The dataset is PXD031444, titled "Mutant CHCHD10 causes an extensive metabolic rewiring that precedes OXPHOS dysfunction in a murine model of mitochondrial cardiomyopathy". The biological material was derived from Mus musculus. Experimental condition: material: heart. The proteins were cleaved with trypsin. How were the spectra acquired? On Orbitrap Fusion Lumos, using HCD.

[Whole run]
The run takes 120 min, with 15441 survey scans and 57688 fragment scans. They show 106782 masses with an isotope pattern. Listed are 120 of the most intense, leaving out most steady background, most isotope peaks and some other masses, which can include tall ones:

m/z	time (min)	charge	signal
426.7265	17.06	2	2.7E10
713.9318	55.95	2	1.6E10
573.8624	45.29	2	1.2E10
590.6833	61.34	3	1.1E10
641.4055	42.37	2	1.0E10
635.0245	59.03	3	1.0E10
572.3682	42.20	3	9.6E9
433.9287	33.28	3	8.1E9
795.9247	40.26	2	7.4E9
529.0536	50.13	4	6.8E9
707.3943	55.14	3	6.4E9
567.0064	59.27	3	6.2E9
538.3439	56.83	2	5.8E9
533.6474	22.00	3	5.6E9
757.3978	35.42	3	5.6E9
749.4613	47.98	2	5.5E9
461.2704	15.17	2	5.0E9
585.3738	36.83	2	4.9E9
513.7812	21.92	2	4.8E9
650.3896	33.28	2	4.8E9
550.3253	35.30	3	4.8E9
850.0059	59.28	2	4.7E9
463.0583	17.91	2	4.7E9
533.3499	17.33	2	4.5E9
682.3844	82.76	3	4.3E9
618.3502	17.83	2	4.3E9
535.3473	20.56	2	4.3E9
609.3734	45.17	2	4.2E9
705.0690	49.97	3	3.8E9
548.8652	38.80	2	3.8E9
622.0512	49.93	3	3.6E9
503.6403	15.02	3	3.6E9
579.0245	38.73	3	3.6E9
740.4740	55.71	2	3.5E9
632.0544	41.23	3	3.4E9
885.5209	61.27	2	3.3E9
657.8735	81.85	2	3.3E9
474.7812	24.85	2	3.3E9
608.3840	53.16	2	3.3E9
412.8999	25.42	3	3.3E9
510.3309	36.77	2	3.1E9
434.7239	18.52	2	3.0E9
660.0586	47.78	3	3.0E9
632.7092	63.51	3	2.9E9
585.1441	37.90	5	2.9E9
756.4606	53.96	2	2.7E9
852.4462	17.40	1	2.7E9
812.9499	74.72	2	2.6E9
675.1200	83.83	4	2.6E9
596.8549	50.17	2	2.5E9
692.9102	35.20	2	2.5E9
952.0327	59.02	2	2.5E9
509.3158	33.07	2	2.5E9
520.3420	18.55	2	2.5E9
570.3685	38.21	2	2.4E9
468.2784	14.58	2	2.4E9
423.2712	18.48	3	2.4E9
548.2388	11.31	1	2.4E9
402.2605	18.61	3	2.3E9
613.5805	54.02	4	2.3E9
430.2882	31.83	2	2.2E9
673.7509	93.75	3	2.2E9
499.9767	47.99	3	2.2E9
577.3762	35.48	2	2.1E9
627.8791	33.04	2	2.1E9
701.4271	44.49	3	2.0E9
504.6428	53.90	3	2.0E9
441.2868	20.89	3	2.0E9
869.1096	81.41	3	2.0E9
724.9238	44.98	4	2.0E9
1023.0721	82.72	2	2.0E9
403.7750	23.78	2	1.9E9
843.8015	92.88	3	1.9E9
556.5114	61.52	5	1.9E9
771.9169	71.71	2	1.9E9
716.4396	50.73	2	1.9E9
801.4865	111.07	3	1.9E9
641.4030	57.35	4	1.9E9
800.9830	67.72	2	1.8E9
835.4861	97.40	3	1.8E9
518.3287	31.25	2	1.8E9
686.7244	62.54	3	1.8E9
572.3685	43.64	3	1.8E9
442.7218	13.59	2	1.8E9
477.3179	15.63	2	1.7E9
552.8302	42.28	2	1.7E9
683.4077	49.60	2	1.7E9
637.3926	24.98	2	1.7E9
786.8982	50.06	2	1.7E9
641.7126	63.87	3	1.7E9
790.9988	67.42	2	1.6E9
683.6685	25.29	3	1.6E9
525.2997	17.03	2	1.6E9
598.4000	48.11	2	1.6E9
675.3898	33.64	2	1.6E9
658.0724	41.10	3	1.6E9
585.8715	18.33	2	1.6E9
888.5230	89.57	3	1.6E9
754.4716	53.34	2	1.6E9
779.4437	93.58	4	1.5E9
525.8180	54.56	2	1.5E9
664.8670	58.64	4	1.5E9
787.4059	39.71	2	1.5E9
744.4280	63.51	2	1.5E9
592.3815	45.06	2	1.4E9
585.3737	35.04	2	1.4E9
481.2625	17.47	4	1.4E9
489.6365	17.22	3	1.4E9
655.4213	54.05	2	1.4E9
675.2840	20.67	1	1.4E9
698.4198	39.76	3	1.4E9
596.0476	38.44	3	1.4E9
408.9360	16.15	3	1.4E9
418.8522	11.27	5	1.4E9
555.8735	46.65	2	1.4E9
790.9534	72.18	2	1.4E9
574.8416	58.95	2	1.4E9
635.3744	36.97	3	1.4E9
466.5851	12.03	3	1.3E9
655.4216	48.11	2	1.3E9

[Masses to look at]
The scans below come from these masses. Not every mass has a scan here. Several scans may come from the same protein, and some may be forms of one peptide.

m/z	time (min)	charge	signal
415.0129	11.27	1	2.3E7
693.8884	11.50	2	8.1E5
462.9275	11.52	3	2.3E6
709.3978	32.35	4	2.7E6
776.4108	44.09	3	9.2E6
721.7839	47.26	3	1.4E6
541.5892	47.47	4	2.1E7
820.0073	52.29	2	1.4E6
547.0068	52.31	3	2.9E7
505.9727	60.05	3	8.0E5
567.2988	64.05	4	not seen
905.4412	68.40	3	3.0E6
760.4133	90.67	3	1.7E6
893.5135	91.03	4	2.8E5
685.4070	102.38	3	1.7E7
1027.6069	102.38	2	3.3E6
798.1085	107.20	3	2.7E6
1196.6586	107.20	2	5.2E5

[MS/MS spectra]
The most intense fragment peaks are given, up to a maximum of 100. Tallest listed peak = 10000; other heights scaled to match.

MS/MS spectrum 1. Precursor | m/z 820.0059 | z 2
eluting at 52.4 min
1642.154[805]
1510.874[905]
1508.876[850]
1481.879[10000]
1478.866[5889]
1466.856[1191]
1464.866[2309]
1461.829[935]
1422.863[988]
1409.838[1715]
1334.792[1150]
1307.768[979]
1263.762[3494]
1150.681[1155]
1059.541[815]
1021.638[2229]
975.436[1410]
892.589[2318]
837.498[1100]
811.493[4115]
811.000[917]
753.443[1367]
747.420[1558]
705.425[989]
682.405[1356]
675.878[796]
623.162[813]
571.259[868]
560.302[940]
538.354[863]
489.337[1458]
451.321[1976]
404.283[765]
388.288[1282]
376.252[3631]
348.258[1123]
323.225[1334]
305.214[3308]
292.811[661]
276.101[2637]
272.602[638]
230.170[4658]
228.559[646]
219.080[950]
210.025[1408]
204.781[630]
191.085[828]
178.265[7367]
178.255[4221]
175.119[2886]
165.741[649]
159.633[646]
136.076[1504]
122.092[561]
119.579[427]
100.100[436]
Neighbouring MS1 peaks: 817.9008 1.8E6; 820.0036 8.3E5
Best match: [TMTpro]-ALEELATK[TMTpro]R, 99%
Protein: Tubulin polymerization-promoting protein family member 3 (Tppp3, Q9CRB6)
Matched peaks: 175.12 = y1; 892.59 = y5; 1021.64 = y6; 1150.68 = y7; 1263.76 = y8; 376.25 = b1; 489.34 = b2; 747.42 = b4; 348.26 = a1; 811.00 = precursor-H2O++; 811.49 = precursor-NH3++; 305.21 = intact tag

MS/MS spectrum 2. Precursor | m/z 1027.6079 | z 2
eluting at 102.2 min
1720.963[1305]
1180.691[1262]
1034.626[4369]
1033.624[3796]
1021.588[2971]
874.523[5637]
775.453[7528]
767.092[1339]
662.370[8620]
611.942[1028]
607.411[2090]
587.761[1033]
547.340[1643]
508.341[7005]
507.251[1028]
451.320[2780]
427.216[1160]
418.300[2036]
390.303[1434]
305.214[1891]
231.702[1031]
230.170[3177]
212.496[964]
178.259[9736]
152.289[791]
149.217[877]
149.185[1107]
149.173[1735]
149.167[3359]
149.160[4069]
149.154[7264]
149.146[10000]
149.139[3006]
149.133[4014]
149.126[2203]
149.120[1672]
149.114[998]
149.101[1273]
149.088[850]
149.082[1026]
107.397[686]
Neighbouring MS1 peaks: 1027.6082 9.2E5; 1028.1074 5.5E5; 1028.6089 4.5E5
Best match: [TMTpro]-LEDLVFPSEIVGK[TMTpro], 99%
Protein: Small ribosomal subunit protein eS7 (Rps7, P62082)
Matched peaks: 451.32 = y1; 508.34 = y2; 607.41 = y3; 1033.62 = y7; 1180.69 = y8; 418.30 = b1; 547.34 = b2; 662.37 = b3; 775.45 = b4; 874.52 = b5; 1021.59 = b6; 390.30 = a1; 427.22 = internal PSEI; 305.21 = intact tag; 1034.63 = y7 isotope

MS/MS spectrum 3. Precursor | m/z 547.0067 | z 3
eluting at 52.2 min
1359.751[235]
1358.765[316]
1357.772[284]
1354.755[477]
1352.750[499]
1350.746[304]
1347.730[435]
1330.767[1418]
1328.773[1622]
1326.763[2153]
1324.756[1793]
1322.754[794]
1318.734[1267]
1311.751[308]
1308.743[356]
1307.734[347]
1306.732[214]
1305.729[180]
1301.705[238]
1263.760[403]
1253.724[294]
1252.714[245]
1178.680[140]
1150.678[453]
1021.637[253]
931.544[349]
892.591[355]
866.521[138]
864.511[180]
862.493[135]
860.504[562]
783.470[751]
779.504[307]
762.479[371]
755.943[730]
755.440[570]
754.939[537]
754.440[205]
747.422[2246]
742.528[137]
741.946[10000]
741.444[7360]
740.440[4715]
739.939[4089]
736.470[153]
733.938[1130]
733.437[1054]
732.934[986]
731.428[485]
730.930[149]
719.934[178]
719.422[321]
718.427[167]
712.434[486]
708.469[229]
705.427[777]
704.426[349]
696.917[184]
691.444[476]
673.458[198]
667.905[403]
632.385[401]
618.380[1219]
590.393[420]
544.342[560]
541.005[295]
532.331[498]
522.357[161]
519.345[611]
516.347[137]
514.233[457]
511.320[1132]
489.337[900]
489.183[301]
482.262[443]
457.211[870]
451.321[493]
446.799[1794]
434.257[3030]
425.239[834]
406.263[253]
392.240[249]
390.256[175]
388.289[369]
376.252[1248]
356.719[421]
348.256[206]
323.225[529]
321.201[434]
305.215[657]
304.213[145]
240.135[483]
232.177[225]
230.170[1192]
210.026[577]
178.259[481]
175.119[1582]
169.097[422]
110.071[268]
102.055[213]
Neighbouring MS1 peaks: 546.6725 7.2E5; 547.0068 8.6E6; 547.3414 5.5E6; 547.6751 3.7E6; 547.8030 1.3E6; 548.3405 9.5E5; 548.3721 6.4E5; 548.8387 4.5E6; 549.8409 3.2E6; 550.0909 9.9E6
The same neutral mass as scan 1, in a different charge state and at about the same time. The peaks in common include that scan's b1, b2, b4, y1, y5, y6, y7 and y8.
Best match: [TMTpro]-ALEELATK[TMTpro]R, 99%
Protein: Tubulin polymerization-promoting protein family member 3 (Tppp3, Q9CRB6)
Matched peaks: 175.12 = y1; 304.21 = y2++; 708.47 = y3; 779.50 = y4; 390.26 = y4++; 892.59 = y5; 446.80 = y5++; 1021.64 = y6; 511.32 = y6++; 1150.68 = y7; 1263.76 = y8; 632.39 = y8++; 376.25 = b1; 489.34 = b2; 618.38 = b3; 747.42 = b4; 860.50 = b5; 931.54 = b6; 691.44 = y3-NH3; 762.48 = y4-NH3; 348.26 = a1; 719.42 = a4; 541.01 = precursor-H2O+++; 102.06 = E immonium; 305.22 = intact tag

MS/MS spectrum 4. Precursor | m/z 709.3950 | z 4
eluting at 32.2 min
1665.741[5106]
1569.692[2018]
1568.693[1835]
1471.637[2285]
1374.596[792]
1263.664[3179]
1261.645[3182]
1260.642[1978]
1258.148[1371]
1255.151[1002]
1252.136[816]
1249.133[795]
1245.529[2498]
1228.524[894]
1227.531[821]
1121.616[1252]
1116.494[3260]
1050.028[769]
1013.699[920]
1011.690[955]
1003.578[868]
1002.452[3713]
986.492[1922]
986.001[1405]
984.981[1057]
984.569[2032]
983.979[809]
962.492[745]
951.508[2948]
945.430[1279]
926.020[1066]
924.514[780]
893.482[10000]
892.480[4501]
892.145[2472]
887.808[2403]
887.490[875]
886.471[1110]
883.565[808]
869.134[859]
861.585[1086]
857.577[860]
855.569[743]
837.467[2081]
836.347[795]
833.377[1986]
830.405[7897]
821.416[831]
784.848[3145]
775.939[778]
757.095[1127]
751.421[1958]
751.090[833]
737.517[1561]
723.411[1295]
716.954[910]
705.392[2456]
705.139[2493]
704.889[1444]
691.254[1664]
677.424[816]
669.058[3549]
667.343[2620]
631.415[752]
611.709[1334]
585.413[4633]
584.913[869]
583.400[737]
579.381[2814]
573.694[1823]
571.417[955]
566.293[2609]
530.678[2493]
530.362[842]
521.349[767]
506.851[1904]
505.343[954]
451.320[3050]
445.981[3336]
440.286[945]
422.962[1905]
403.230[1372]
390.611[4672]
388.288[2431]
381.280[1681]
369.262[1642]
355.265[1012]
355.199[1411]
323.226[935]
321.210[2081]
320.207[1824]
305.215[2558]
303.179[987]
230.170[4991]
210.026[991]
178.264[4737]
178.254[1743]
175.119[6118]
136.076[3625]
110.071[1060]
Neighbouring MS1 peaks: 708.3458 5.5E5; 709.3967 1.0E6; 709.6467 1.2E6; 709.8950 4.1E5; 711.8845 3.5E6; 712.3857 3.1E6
Best match: [TMTpro]-K[TMTpro]K[TMTpro]PPPEENGDYTYVER, 99%
Protein: Alpha-ketoglutarate-dependent dioxygenase alkB homolog 3 (Alkbh3, Q8K1E6)
Matched peaks: 175.12 = y1; 403.23 = y3; 566.29 = y4; 667.34 = y5; 830.41 = y6; 945.43 = y7; 1002.45 = y8; 1116.49 = y9; 1245.53 = y10; 1374.60 = y11; 1471.64 = y12; 1568.69 = y13; 784.85 = y13++; 1665.74 = y14; 833.38 = y14++; 737.52 = b1; 369.26 = b1++; 585.41 = b2++; 390.61 = b2+++; 422.96 = b3+++; 530.68 = b6+++; 573.69 = b7+++; 611.71 = b8+++; 669.06 = b10+++; 723.41 = b11+++; 757.10 = b12+++; 887.49 = b15+++; 1227.53 = y10-H2O; 1228.52 = y10-NH3; 704.89 = precursor-H2O++++; 705.14 = precursor-NH3++++; 530.36 = internal K[TMTpro]P; 136.08 = Y immonium; 305.22 = intact tag; 705.39 = precursor-NH3++++ isotope; 1569.69 = y13 isotope

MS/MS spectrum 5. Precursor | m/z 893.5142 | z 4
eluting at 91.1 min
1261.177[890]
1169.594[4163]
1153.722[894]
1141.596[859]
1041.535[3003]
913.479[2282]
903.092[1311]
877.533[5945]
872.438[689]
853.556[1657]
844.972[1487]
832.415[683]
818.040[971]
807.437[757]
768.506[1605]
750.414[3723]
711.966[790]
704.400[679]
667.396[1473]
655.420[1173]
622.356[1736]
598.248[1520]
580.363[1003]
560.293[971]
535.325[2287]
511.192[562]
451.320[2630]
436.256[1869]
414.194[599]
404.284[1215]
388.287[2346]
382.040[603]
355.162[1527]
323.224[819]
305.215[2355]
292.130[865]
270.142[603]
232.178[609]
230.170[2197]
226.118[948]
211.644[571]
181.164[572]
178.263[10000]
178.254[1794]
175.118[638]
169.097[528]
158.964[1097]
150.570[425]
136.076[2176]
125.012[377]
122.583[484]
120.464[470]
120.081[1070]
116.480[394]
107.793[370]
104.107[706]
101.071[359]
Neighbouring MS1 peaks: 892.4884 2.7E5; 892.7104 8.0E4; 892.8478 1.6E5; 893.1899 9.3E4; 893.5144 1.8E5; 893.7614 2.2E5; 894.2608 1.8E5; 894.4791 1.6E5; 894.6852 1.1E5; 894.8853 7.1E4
Best match: [TMTpro]-MVSQYQQPQENEVAVLLK[TMTpro]PISEK[TMTpro], 90%
Protein: Adenylyl cyclase-associated protein 2 (Cap2, Q9CYT6)
Matched peaks: 451.32 = y1; 580.36 = y2; 667.40 = y3; 877.53 = y5; 655.42 = y6++; 711.97 = y7++; 768.51 = y8++; 818.04 = y9++; 853.56 = y10++; 903.09 = y11++; 436.26 = b1; 535.33 = b2; 622.36 = b3; 750.41 = b4; 913.48 = b5; 1041.54 = b6; 1169.59 = b7; 1141.60 = a7; 226.12 = internal QP; 292.13 = internal QY; 355.16 = internal PQE; 598.25 = internal PQENE; 101.07 = Q immonium; 136.08 = Y immonium; 305.22 = intact tag

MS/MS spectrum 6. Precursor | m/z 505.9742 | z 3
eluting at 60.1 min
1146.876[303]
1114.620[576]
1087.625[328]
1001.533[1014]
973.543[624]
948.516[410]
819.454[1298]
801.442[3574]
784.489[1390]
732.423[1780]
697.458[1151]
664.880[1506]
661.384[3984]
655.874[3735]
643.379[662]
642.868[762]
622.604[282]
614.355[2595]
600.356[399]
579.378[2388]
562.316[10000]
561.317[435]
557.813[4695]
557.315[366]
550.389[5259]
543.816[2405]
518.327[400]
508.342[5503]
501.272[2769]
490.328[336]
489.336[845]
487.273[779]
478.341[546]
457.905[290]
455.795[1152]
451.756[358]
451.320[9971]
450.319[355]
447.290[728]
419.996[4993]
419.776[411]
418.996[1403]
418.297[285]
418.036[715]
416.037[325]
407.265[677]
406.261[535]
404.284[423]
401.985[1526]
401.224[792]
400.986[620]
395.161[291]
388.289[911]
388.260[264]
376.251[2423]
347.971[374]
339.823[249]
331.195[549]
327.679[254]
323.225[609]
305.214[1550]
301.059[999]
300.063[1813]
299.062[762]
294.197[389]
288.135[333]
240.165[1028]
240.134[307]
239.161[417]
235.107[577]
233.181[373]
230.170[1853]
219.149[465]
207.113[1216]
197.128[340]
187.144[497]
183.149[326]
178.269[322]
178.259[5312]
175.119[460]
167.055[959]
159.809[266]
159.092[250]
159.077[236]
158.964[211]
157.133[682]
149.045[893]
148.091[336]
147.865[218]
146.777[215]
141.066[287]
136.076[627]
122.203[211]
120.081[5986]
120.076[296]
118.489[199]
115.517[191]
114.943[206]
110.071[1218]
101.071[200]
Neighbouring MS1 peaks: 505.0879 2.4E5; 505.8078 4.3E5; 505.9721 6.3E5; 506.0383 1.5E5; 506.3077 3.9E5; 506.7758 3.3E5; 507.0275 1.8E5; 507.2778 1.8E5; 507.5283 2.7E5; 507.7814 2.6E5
Best match: [TMTpro]-AADVASFVK[TMTpro], 99%
Protein: Dual specificity mitogen-activated protein kinase kinase 6 (Map2k6, P70236)
Matched peaks: 451.32 = y1; 550.39 = y2; 697.46 = y3; 784.49 = y4; 376.25 = b1; 447.29 = b2; 562.32 = b3; 661.38 = b4; 732.42 = b5; 819.45 = b6; 643.38 = b4-H2O; 801.44 = b6-H2O; 948.52 = b7-H2O; 120.08 = F immonium; 305.21 = intact tag

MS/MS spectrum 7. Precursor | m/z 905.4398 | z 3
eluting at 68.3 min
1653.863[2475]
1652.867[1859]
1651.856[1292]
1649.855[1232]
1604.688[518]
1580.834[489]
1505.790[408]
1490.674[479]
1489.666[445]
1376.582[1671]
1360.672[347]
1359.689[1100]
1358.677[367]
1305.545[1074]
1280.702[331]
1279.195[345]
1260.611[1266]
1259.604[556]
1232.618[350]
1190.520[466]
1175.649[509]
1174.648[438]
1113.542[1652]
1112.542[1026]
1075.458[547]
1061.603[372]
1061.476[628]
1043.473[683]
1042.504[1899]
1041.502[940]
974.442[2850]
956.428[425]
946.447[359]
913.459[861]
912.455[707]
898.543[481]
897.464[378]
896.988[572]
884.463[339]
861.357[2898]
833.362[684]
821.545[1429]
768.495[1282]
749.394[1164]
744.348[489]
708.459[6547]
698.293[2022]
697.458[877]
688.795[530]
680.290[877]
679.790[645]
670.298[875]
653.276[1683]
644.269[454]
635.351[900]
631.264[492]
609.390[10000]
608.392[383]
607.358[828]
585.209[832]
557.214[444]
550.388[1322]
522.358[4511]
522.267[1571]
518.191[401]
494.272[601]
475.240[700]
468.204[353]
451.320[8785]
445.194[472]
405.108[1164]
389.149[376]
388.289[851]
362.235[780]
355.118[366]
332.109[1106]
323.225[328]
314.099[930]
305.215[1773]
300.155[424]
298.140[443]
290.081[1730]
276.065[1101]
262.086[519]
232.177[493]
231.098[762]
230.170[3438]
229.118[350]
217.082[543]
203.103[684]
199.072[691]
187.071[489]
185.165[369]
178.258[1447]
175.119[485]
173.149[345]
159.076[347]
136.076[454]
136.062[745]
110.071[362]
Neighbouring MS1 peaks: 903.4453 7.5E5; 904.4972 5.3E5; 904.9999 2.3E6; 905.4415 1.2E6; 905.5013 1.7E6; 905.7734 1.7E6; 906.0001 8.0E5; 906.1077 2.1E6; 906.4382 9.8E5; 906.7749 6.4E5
Best match: TEGC[Carbamidomethyl]HLYLSEDALDC[Carbamidomethyl]EIVSAK[TMTpro], 99%
Protein: Adenylyl cyclase-associated protein 2 (Cap2, Q9CYT6)
Matched peaks: 451.32 = y1; 522.36 = y2; 609.39 = y3; 708.46 = y4; 821.55 = y5; 231.10 = b2; 585.21 = b5; 698.29 = b6; 861.36 = b7; 974.44 = b8; 1061.48 = b9; 1190.52 = b10; 1305.55 = b11; 653.28 = b11++; 1376.58 = b12; 688.80 = b12++; 1489.67 = b13; 1604.69 = b14; 680.29 = b6-H2O; 956.43 = b8-H2O; 1043.47 = b9-H2O; 644.27 = b11-H2O++; 679.79 = b12-H2O++; 203.10 = a2; 557.21 = a5; 670.30 = a6; 833.36 = a7; 946.45 = a8; 159.08 = internal SA; 187.07 = internal EG; 199.07 = internal SE-H2O; 217.08 = internal SE; 229.12 = internal LD; 262.09 = internal C[Carbamidomethyl]E-CO; 276.07 = internal DC[Carbamidomethyl]; 290.08 = internal C[Carbamidomethyl]E; 300.16 = internal DAL; 314.10 = internal SED-H2O; 332.11 = internal SED; 355.12 = internal GC[Carbamidomethyl]H; 389.15 = internal LDC[Carbamidomethyl]; 405.11 = internal DC[Carbamidomethyl]E; 445.19 = internal LSED; 468.20 = internal GC[Carbamidomethyl]HL; 518.19 = internal LDC[Carbamidomethyl]E; 110.07 = H immonium; 136.08 = Y immonium; 305.22 = intact tag; 1490.67 = b13 isotope

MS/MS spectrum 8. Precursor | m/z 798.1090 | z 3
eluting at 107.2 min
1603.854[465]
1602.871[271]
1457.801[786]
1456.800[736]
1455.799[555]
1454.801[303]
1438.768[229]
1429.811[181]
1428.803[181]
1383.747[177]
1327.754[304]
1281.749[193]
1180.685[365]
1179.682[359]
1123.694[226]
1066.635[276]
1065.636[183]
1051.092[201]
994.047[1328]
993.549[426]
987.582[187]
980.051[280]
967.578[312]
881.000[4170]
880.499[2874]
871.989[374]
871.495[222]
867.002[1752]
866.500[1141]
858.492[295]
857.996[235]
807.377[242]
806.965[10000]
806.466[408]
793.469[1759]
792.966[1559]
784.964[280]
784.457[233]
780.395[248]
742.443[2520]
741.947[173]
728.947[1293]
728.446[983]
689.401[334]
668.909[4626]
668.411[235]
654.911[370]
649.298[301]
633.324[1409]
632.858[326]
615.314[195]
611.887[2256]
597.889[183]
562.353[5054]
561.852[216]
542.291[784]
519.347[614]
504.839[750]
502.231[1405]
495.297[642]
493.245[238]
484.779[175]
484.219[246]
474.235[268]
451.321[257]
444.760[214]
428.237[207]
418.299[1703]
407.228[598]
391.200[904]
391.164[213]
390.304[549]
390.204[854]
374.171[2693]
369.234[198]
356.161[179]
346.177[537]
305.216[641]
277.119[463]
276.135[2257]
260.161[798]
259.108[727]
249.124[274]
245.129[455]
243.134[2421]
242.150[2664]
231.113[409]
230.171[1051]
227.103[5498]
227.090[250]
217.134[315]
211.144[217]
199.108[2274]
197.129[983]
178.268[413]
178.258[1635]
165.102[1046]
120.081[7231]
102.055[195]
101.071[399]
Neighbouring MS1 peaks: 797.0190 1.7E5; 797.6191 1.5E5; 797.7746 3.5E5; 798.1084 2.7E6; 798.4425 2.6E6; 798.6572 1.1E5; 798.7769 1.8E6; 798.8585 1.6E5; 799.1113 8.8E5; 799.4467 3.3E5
Best match: [TMTpro]-LTGK[TMTpro]DVNFEFPEFQL, 99%
Protein: Small ribosomal subunit protein eS7 (Rps7, P62082)
Matched peaks: 260.16 = y2; 407.23 = y3; 633.32 = y5; 780.40 = y6; 418.30 = b1; 519.35 = b2; 504.84 = b4++; 1123.69 = b5; 562.35 = b5++; 611.89 = b6++; 668.91 = b7++; 742.44 = b8++; 806.97 = b9++; 880.50 = b10++; 993.55 = b12++; 242.15 = y2-H2O; 243.13 = y2-NH3; 390.20 = y3-NH3; 615.31 = y5-H2O; 871.50 = b10-H2O++; 871.99 = b10-NH3++; 390.30 = a1; 199.11 = internal PE-CO; 217.13 = internal FP-CO; 227.10 = internal PE; 245.13 = internal FP; 249.12 = internal FE-CO; 259.11 = internal FE-H2O; 276.14 = internal FQ; 277.12 = internal FE; 356.16 = internal EFP-H2O; 374.17 = internal EFP; 391.16 = internal NFE; 502.23 = internal PEFQ; 101.07 = Q immonium; 102.06 = E immonium; 120.08 = F immonium; 305.22 = intact tag; 881.00 = b10++ isotope

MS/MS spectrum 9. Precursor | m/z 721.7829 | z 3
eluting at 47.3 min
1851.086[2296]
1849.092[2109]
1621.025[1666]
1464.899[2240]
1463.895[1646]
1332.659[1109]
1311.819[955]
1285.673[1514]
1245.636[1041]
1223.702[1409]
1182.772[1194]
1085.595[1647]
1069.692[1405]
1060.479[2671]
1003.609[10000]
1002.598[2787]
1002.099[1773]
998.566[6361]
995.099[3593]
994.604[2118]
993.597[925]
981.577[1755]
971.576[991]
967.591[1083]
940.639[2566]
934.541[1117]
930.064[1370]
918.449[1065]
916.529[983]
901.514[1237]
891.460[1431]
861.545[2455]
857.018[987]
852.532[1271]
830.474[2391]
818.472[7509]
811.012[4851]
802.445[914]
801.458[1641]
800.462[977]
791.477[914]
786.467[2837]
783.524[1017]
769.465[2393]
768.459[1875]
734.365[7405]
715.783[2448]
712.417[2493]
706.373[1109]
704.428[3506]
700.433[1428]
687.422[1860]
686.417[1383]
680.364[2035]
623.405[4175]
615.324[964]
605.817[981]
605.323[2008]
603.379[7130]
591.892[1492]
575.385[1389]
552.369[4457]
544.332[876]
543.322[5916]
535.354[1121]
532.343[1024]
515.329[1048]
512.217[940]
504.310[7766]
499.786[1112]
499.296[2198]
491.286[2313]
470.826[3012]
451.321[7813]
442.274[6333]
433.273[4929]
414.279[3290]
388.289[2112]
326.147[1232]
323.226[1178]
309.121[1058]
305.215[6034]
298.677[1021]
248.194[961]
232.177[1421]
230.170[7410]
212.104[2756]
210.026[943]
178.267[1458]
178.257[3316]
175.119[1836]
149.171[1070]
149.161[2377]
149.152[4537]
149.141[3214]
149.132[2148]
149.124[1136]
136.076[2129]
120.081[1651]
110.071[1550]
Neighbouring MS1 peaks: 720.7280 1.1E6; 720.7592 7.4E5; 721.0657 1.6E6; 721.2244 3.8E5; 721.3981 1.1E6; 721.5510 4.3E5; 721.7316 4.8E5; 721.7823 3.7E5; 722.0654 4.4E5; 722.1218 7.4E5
Best match: [TMTpro]-HTPVLELEGK[TMTpro]K[TMTpro], 99%
Protein: Adenylyl cyclase-associated protein 2 (Cap2, Q9CYT6)
Matched peaks: 451.32 = y1; 940.64 = y3; 470.83 = y3++; 1069.69 = y4; 535.35 = y4++; 1182.77 = y5; 591.89 = y5++; 1311.82 = y6; 1621.03 = y9; 811.01 = y9++; 861.55 = y10++; 442.27 = b1; 543.32 = b2; 852.53 = b5; 981.58 = b6; 491.29 = b6++; 1223.70 = b8; 857.02 = b10++; 704.43 = y7-NH3++; 414.28 = a1; 515.33 = a2; 715.78 = precursor-H2O+++; 110.07 = H immonium; 305.22 = intact tag

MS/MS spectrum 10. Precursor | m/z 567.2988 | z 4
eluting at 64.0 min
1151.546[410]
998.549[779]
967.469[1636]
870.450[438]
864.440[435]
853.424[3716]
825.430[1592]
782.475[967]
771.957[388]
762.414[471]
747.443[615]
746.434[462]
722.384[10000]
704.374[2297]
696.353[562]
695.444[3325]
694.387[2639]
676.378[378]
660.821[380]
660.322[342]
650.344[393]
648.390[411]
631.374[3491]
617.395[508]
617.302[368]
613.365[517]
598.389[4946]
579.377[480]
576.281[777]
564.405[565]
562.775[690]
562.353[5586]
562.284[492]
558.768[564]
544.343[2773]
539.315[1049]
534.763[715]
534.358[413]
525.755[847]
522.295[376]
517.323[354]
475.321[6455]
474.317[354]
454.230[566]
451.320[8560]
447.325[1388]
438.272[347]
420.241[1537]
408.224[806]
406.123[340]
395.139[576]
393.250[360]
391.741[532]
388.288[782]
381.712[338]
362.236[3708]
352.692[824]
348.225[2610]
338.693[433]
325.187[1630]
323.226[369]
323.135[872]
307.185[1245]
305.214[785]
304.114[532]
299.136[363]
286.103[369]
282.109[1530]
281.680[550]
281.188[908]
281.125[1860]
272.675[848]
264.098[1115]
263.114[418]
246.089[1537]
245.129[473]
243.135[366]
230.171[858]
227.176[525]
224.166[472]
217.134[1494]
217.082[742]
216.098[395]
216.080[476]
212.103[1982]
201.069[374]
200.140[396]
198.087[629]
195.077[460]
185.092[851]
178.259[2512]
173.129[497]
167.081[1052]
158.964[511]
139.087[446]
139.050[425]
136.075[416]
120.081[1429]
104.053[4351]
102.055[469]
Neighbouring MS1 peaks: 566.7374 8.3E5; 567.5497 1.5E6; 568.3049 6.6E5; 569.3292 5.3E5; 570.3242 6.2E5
Best match: [TMTpro]-GISC[Carbamidomethyl]MNTTVSESPFK[TMTpro], 99%
Protein: Inorganic pyrophosphatase (Ppa1, Q9D819)
Matched peaks: 451.32 = y1; 598.39 = y2; 695.44 = y3; 348.23 = y3++; 782.48 = y4; 391.74 = y4++; 998.55 = y6; 362.24 = b1; 475.32 = b2; 562.35 = b3; 722.38 = b4; 853.42 = b5; 967.47 = b6; 544.34 = b3-H2O; 704.37 = b4-H2O; 1151.55 = b8-H2O; 447.33 = a2; 534.36 = a3; 694.39 = a4; 825.43 = a5; 167.08 = internal SP-H2O; 185.09 = internal SP; 198.09 = internal NT-H2O; 216.10 = internal NT; 217.08 = internal SE; 217.13 = internal PF-CO; 245.13 = internal PF; 246.09 = internal MN; 286.10 = internal SES-H2O; 304.11 = internal SES; 406.12 = internal C[Carbamidomethyl]MN; 102.06 = E immonium; 104.05 = M immonium; 120.08 = F immonium; 305.21 = intact tag

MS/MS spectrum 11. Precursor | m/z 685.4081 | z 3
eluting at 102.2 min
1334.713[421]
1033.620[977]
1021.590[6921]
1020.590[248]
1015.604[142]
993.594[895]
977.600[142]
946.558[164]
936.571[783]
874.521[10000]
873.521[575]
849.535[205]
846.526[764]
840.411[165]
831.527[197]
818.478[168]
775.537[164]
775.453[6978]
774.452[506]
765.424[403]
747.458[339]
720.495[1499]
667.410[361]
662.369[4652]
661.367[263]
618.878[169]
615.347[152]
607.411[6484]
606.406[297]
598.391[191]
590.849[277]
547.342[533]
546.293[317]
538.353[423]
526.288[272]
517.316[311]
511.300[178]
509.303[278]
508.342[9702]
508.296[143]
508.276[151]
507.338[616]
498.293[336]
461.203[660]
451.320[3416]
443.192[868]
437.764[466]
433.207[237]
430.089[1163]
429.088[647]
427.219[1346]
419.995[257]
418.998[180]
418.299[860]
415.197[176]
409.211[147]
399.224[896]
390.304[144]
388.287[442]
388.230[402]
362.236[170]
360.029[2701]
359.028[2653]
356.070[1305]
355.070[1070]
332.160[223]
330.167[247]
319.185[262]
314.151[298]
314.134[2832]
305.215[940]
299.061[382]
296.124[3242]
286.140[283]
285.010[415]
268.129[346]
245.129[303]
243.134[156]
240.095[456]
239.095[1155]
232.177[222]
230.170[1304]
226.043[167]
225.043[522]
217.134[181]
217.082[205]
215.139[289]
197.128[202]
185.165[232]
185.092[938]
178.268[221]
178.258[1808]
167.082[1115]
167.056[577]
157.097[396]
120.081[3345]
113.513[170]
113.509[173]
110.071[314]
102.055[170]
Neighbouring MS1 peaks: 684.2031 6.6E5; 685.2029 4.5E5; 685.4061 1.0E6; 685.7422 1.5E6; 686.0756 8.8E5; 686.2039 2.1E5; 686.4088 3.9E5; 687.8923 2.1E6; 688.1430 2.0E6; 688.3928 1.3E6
Same neutral mass as scan 2, in a different charge state and at about the same time. Shared peaks include scan 2's b3, b4, b5, b6, y1, y2, y3 and y7.
Best match: [TMTpro]-LEDLVFPSEIVGK[TMTpro], 99%
Protein: Small ribosomal subunit protein eS7 (Rps7, P62082)
Matched peaks: 451.32 = y1; 508.34 = y2; 607.41 = y3; 720.50 = y4; 849.54 = y5; 936.57 = y6; 1033.62 = y7; 517.32 = y7++; 590.85 = y8++; 418.30 = b1; 547.34 = b2; 662.37 = b3; 775.45 = b4; 874.52 = b5; 1021.59 = b6; 1334.71 = b9; 831.53 = y5-H2O; 1015.60 = y7-H2O; 390.30 = a1; 747.46 = a4; 846.53 = a5; 993.59 = a6; 157.10 = internal VG; 167.08 = internal PS-H2O; 185.09 = internal PS; 215.14 = internal EI-CO; 217.08 = internal SE; 217.13 = internal FP-CO; 243.13 = internal EI; 245.13 = internal FP; 296.12 = internal PSE-H2O; 314.13 = internal PSE; 314.15 = internal FPS-H2O; 330.17 = internal SEI; 332.16 = internal FPS; 399.22 = internal EIVG; 427.22 = internal PSEI; 461.20 = internal FPSE; 526.29 = internal PSEIV; 102.06 = E immonium; 120.08 = F immonium; 305.22 = intact tag

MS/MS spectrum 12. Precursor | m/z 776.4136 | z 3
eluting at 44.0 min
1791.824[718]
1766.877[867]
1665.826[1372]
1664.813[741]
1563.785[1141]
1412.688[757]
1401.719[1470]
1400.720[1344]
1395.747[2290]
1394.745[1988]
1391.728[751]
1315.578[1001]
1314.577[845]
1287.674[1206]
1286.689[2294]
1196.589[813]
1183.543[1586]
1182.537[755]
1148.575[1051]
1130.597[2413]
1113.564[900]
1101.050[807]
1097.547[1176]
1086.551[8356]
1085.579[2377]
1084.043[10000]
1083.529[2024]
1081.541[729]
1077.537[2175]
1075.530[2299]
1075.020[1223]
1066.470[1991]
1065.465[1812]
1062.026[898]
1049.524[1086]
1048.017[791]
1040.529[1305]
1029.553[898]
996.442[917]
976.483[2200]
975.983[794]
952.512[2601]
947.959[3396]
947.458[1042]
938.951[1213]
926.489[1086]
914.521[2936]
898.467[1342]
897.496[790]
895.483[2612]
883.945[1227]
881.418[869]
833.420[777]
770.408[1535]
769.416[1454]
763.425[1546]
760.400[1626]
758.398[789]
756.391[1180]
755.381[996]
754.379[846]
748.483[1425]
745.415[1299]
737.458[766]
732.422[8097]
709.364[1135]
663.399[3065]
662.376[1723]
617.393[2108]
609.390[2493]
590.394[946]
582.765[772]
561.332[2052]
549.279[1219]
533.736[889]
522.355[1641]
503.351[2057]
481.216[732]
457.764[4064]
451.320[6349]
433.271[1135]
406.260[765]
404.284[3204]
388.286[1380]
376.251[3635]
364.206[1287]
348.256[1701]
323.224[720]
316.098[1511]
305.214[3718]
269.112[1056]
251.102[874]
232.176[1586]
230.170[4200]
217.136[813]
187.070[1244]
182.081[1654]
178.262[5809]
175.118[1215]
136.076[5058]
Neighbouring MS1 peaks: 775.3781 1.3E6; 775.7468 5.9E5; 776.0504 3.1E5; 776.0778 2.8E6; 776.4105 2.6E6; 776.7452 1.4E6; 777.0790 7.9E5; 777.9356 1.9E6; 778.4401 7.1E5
Best match: unassigned
Part of the spectrum fits: [TMTpro]-AGQTTYNGVTDC[Carbamidomethyl]FRK[TMTpro] (3+), giving 433.27 = b2; 451.32 = y1; 561.33 = b3; 662.38 = b4; 763.43 = b5; 914.52 = y4; 926.49 = b6; 1029.55 = y5; 1040.53 = b7; 1097.55 = b8; 1130.60 = y6; 1286.69 = y8; 1400.72 = y9; 1563.79 = y10

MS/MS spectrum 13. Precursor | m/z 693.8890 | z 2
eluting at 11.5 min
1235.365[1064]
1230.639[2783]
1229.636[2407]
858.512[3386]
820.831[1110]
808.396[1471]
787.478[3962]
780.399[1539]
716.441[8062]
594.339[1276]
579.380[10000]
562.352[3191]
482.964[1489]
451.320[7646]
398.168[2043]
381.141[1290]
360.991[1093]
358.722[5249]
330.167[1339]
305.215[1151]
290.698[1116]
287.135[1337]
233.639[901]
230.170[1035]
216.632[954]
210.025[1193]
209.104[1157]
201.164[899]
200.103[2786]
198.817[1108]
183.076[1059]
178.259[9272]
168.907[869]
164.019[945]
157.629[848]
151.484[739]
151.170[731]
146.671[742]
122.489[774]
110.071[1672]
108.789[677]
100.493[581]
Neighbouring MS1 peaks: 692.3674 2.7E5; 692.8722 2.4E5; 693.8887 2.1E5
Best match: AQSELAAHQK[TMTpro], 99%
Protein: Proteasome subunit alpha type-1 (Psma1, Q9R1P4)
Matched peaks: 451.32 = y1; 579.38 = y2; 716.44 = y3; 787.48 = y4; 858.51 = y5; 594.34 = y8++; 200.10 = b2; 287.14 = b3; 808.40 = b8; 562.35 = y2-NH3; 183.08 = b2-NH3; 398.17 = b4-H2O; 780.40 = a8; 209.10 = internal AH; 330.17 = internal SEL; 110.07 = H immonium; 305.22 = intact tag

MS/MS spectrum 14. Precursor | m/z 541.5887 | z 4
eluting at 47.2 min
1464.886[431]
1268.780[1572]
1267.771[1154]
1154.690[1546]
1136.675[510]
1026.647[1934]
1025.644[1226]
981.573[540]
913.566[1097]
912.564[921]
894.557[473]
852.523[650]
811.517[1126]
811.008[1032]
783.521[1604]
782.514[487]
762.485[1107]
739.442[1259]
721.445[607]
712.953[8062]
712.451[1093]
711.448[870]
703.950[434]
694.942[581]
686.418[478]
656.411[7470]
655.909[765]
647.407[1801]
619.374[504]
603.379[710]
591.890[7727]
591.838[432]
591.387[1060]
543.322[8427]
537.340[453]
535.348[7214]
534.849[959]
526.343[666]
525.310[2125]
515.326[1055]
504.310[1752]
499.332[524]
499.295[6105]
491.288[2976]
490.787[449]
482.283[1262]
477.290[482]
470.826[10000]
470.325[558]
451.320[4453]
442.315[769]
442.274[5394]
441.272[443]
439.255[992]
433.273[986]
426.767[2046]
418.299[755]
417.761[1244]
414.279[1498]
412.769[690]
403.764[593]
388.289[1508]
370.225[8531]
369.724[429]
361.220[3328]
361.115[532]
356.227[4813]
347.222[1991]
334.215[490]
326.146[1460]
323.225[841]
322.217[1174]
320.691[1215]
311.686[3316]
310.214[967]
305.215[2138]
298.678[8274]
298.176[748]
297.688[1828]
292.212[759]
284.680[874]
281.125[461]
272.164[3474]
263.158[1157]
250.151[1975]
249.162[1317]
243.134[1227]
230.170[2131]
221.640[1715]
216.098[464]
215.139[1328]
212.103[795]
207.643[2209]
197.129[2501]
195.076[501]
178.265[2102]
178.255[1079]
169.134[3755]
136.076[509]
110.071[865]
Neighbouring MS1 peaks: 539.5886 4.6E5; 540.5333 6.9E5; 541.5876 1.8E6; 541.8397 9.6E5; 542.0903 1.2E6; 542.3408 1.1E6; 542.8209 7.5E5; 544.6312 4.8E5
Same neutral mass as scan 9, at another charge and at about the same time. The peaks in common include scan 9's b5, b6, b6++, y1, y3++, y4++, y5++ and y9++.
Best match: [TMTpro]-HTPVLELEGK[TMTpro]K[TMTpro], 99%
Protein: Adenylyl cyclase-associated protein 2 (Cap2, Q9CYT6)
Matched peaks: 451.32 = y1; 442.32 = y2++; 470.83 = y3++; 535.35 = y4++; 591.89 = y5++; 656.41 = y6++; 712.95 = y7++; 762.49 = y8++; 811.01 = y9++; 442.27 = b1; 221.64 = b1++; 543.32 = b2; 272.16 = b2++; 320.69 = b3++; 739.44 = b4; 370.23 = b4++; 852.52 = b5; 426.77 = b5++; 981.57 = b6; 491.29 = b6++; 526.34 = y4-H2O++; 647.41 = y6-H2O++; 703.95 = y7-H2O++; 525.31 = b2-H2O; 263.16 = b2-H2O++; 311.69 = b3-H2O++; 361.22 = b4-H2O++; 417.76 = b5-H2O++; 482.28 = b6-H2O++; 414.28 = a1; 515.33 = a2; 711.45 = a4; 169.13 = internal PV-CO; 197.13 = internal PV; 215.14 = internal LE-CO; 243.13 = internal LE; 298.18 = internal TPV; 310.21 = internal PVL; 439.26 = internal PVLE; 619.37 = internal EGK[TMTpro]; 110.07 = H immonium; 305.22 = intact tag; 811.52 = y9++ isotope

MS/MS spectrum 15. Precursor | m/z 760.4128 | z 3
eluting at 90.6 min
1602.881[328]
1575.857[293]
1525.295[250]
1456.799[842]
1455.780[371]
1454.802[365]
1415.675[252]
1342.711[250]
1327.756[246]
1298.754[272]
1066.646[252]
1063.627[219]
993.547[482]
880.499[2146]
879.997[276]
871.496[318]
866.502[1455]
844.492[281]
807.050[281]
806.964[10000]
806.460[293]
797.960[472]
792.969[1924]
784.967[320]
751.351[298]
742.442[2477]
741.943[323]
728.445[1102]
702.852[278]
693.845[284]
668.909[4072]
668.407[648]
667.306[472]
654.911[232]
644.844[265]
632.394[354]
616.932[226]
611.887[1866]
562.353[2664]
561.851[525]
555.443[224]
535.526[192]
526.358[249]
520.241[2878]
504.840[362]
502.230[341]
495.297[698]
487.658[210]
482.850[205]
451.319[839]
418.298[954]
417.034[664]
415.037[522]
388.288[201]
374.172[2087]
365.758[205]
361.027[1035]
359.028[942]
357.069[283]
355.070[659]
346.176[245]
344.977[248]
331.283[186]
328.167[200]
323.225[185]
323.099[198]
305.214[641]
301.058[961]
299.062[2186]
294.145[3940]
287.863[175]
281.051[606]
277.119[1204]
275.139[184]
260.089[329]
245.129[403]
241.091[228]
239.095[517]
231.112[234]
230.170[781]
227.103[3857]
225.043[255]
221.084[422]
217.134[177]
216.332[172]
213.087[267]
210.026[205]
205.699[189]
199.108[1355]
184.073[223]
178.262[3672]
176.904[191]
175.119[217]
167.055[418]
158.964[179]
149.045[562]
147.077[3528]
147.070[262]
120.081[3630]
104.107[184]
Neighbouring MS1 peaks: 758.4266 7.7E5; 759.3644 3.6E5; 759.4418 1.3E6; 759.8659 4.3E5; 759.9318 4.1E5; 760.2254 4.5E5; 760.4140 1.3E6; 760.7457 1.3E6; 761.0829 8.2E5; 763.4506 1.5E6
Relative to scan 8, this peptide measures about 113.09 Da lighter. The peaks in common include that scan's b4++, b5++, b6++, b7++, b8++, b9++, b10++ and b12++. Shifted by that mass: scan 8's y2 to 147.08 (y1 here), y3 to 294.15 (y2 here), y5 to 520.24 (y4 here), y6 to 667.31 (y5 here).
Best match: [TMTpro]-LTGK[TMTpro]DVNFEFPEFQ, 99%
Protein: Small ribosomal subunit protein eS7 (Rps7, P62082)
Matched peaks: 147.08 = y1; 294.15 = y2; 520.24 = y4; 667.31 = y5; 418.30 = b1; 504.84 = b4++; 562.35 = b5++; 611.89 = b6++; 668.91 = b7++; 742.44 = b8++; 806.96 = b9++; 880.50 = b10++; 993.55 = b12++; 277.12 = y2-NH3; 502.23 = y4-H2O; 797.96 = b9-H2O++; 871.50 = b10-H2O++; 199.11 = internal PE-CO; 217.13 = internal FP-CO; 227.10 = internal PE; 245.13 = internal FP; 374.17 = internal EFP; 120.08 = F immonium; 305.21 = intact tag

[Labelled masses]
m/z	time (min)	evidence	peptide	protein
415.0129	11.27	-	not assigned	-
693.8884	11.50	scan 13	AQSELAAHQK[TMTpro]	Psma1
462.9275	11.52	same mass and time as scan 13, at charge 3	AQSELAAHQK[TMTpro]	Psma1
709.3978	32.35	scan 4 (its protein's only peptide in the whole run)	[TMTpro]-K[TMTpro]K[TMTpro]PPPEENGDYTYVER	Alkbh3 (rests on one peptide)
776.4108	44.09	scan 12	not assigned	-
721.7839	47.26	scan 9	[TMTpro]-HTPVLELEGK[TMTpro]K[TMTpro]	Cap2
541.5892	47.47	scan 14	[TMTpro]-HTPVLELEGK[TMTpro]K[TMTpro]	Cap2
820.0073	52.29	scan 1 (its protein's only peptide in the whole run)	[TMTpro]-ALEELATK[TMTpro]R	Tppp3 (rests on one peptide)
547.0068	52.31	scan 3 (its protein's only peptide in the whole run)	[TMTpro]-ALEELATK[TMTpro]R	Tppp3 (rests on one peptide)
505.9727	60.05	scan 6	[TMTpro]-AADVASFVK[TMTpro]	Map2k6
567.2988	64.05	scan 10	[TMTpro]-GISC[Carbamidomethyl]MNTTVSESPFK[TMTpro]	Ppa1
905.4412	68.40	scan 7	TEGC[Carbamidomethyl]HLYLSEDALDC[Carbamidomethyl]EIVSAK[TMTpro]	Cap2
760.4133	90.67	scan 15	[TMTpro]-LTGK[TMTpro]DVNFEFPEFQ	Rps7
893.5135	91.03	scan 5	[TMTpro]-MVSQYQQPQENEVAVLLK[TMTpro]PISEK[TMTpro]	Cap2
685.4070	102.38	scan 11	[TMTpro]-LEDLVFPSEIVGK[TMTpro]	Rps7
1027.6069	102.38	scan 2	[TMTpro]-LEDLVFPSEIVGK[TMTpro]	Rps7
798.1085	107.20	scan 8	[TMTpro]-LTGK[TMTpro]DVNFEFPEFQL	Rps7
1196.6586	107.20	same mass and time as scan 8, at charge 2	[TMTpro]-LTGK[TMTpro]DVNFEFPEFQL	Rps7

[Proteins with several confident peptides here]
- Scans 2, 8, 11 and 15: 3 peptides of Small ribosomal subunit protein eS7 (Rps7, P62082). These scans cover residues 130-142 and 180-194 of its 194 residues.
- Scans 5, 7, 9 and 14: 3 peptides of Adenylyl cyclase-associated protein 2 (Cap2, Q9CYT6). These scans cover residues 91-113, 320-330 and 415-435 of its 476 residues.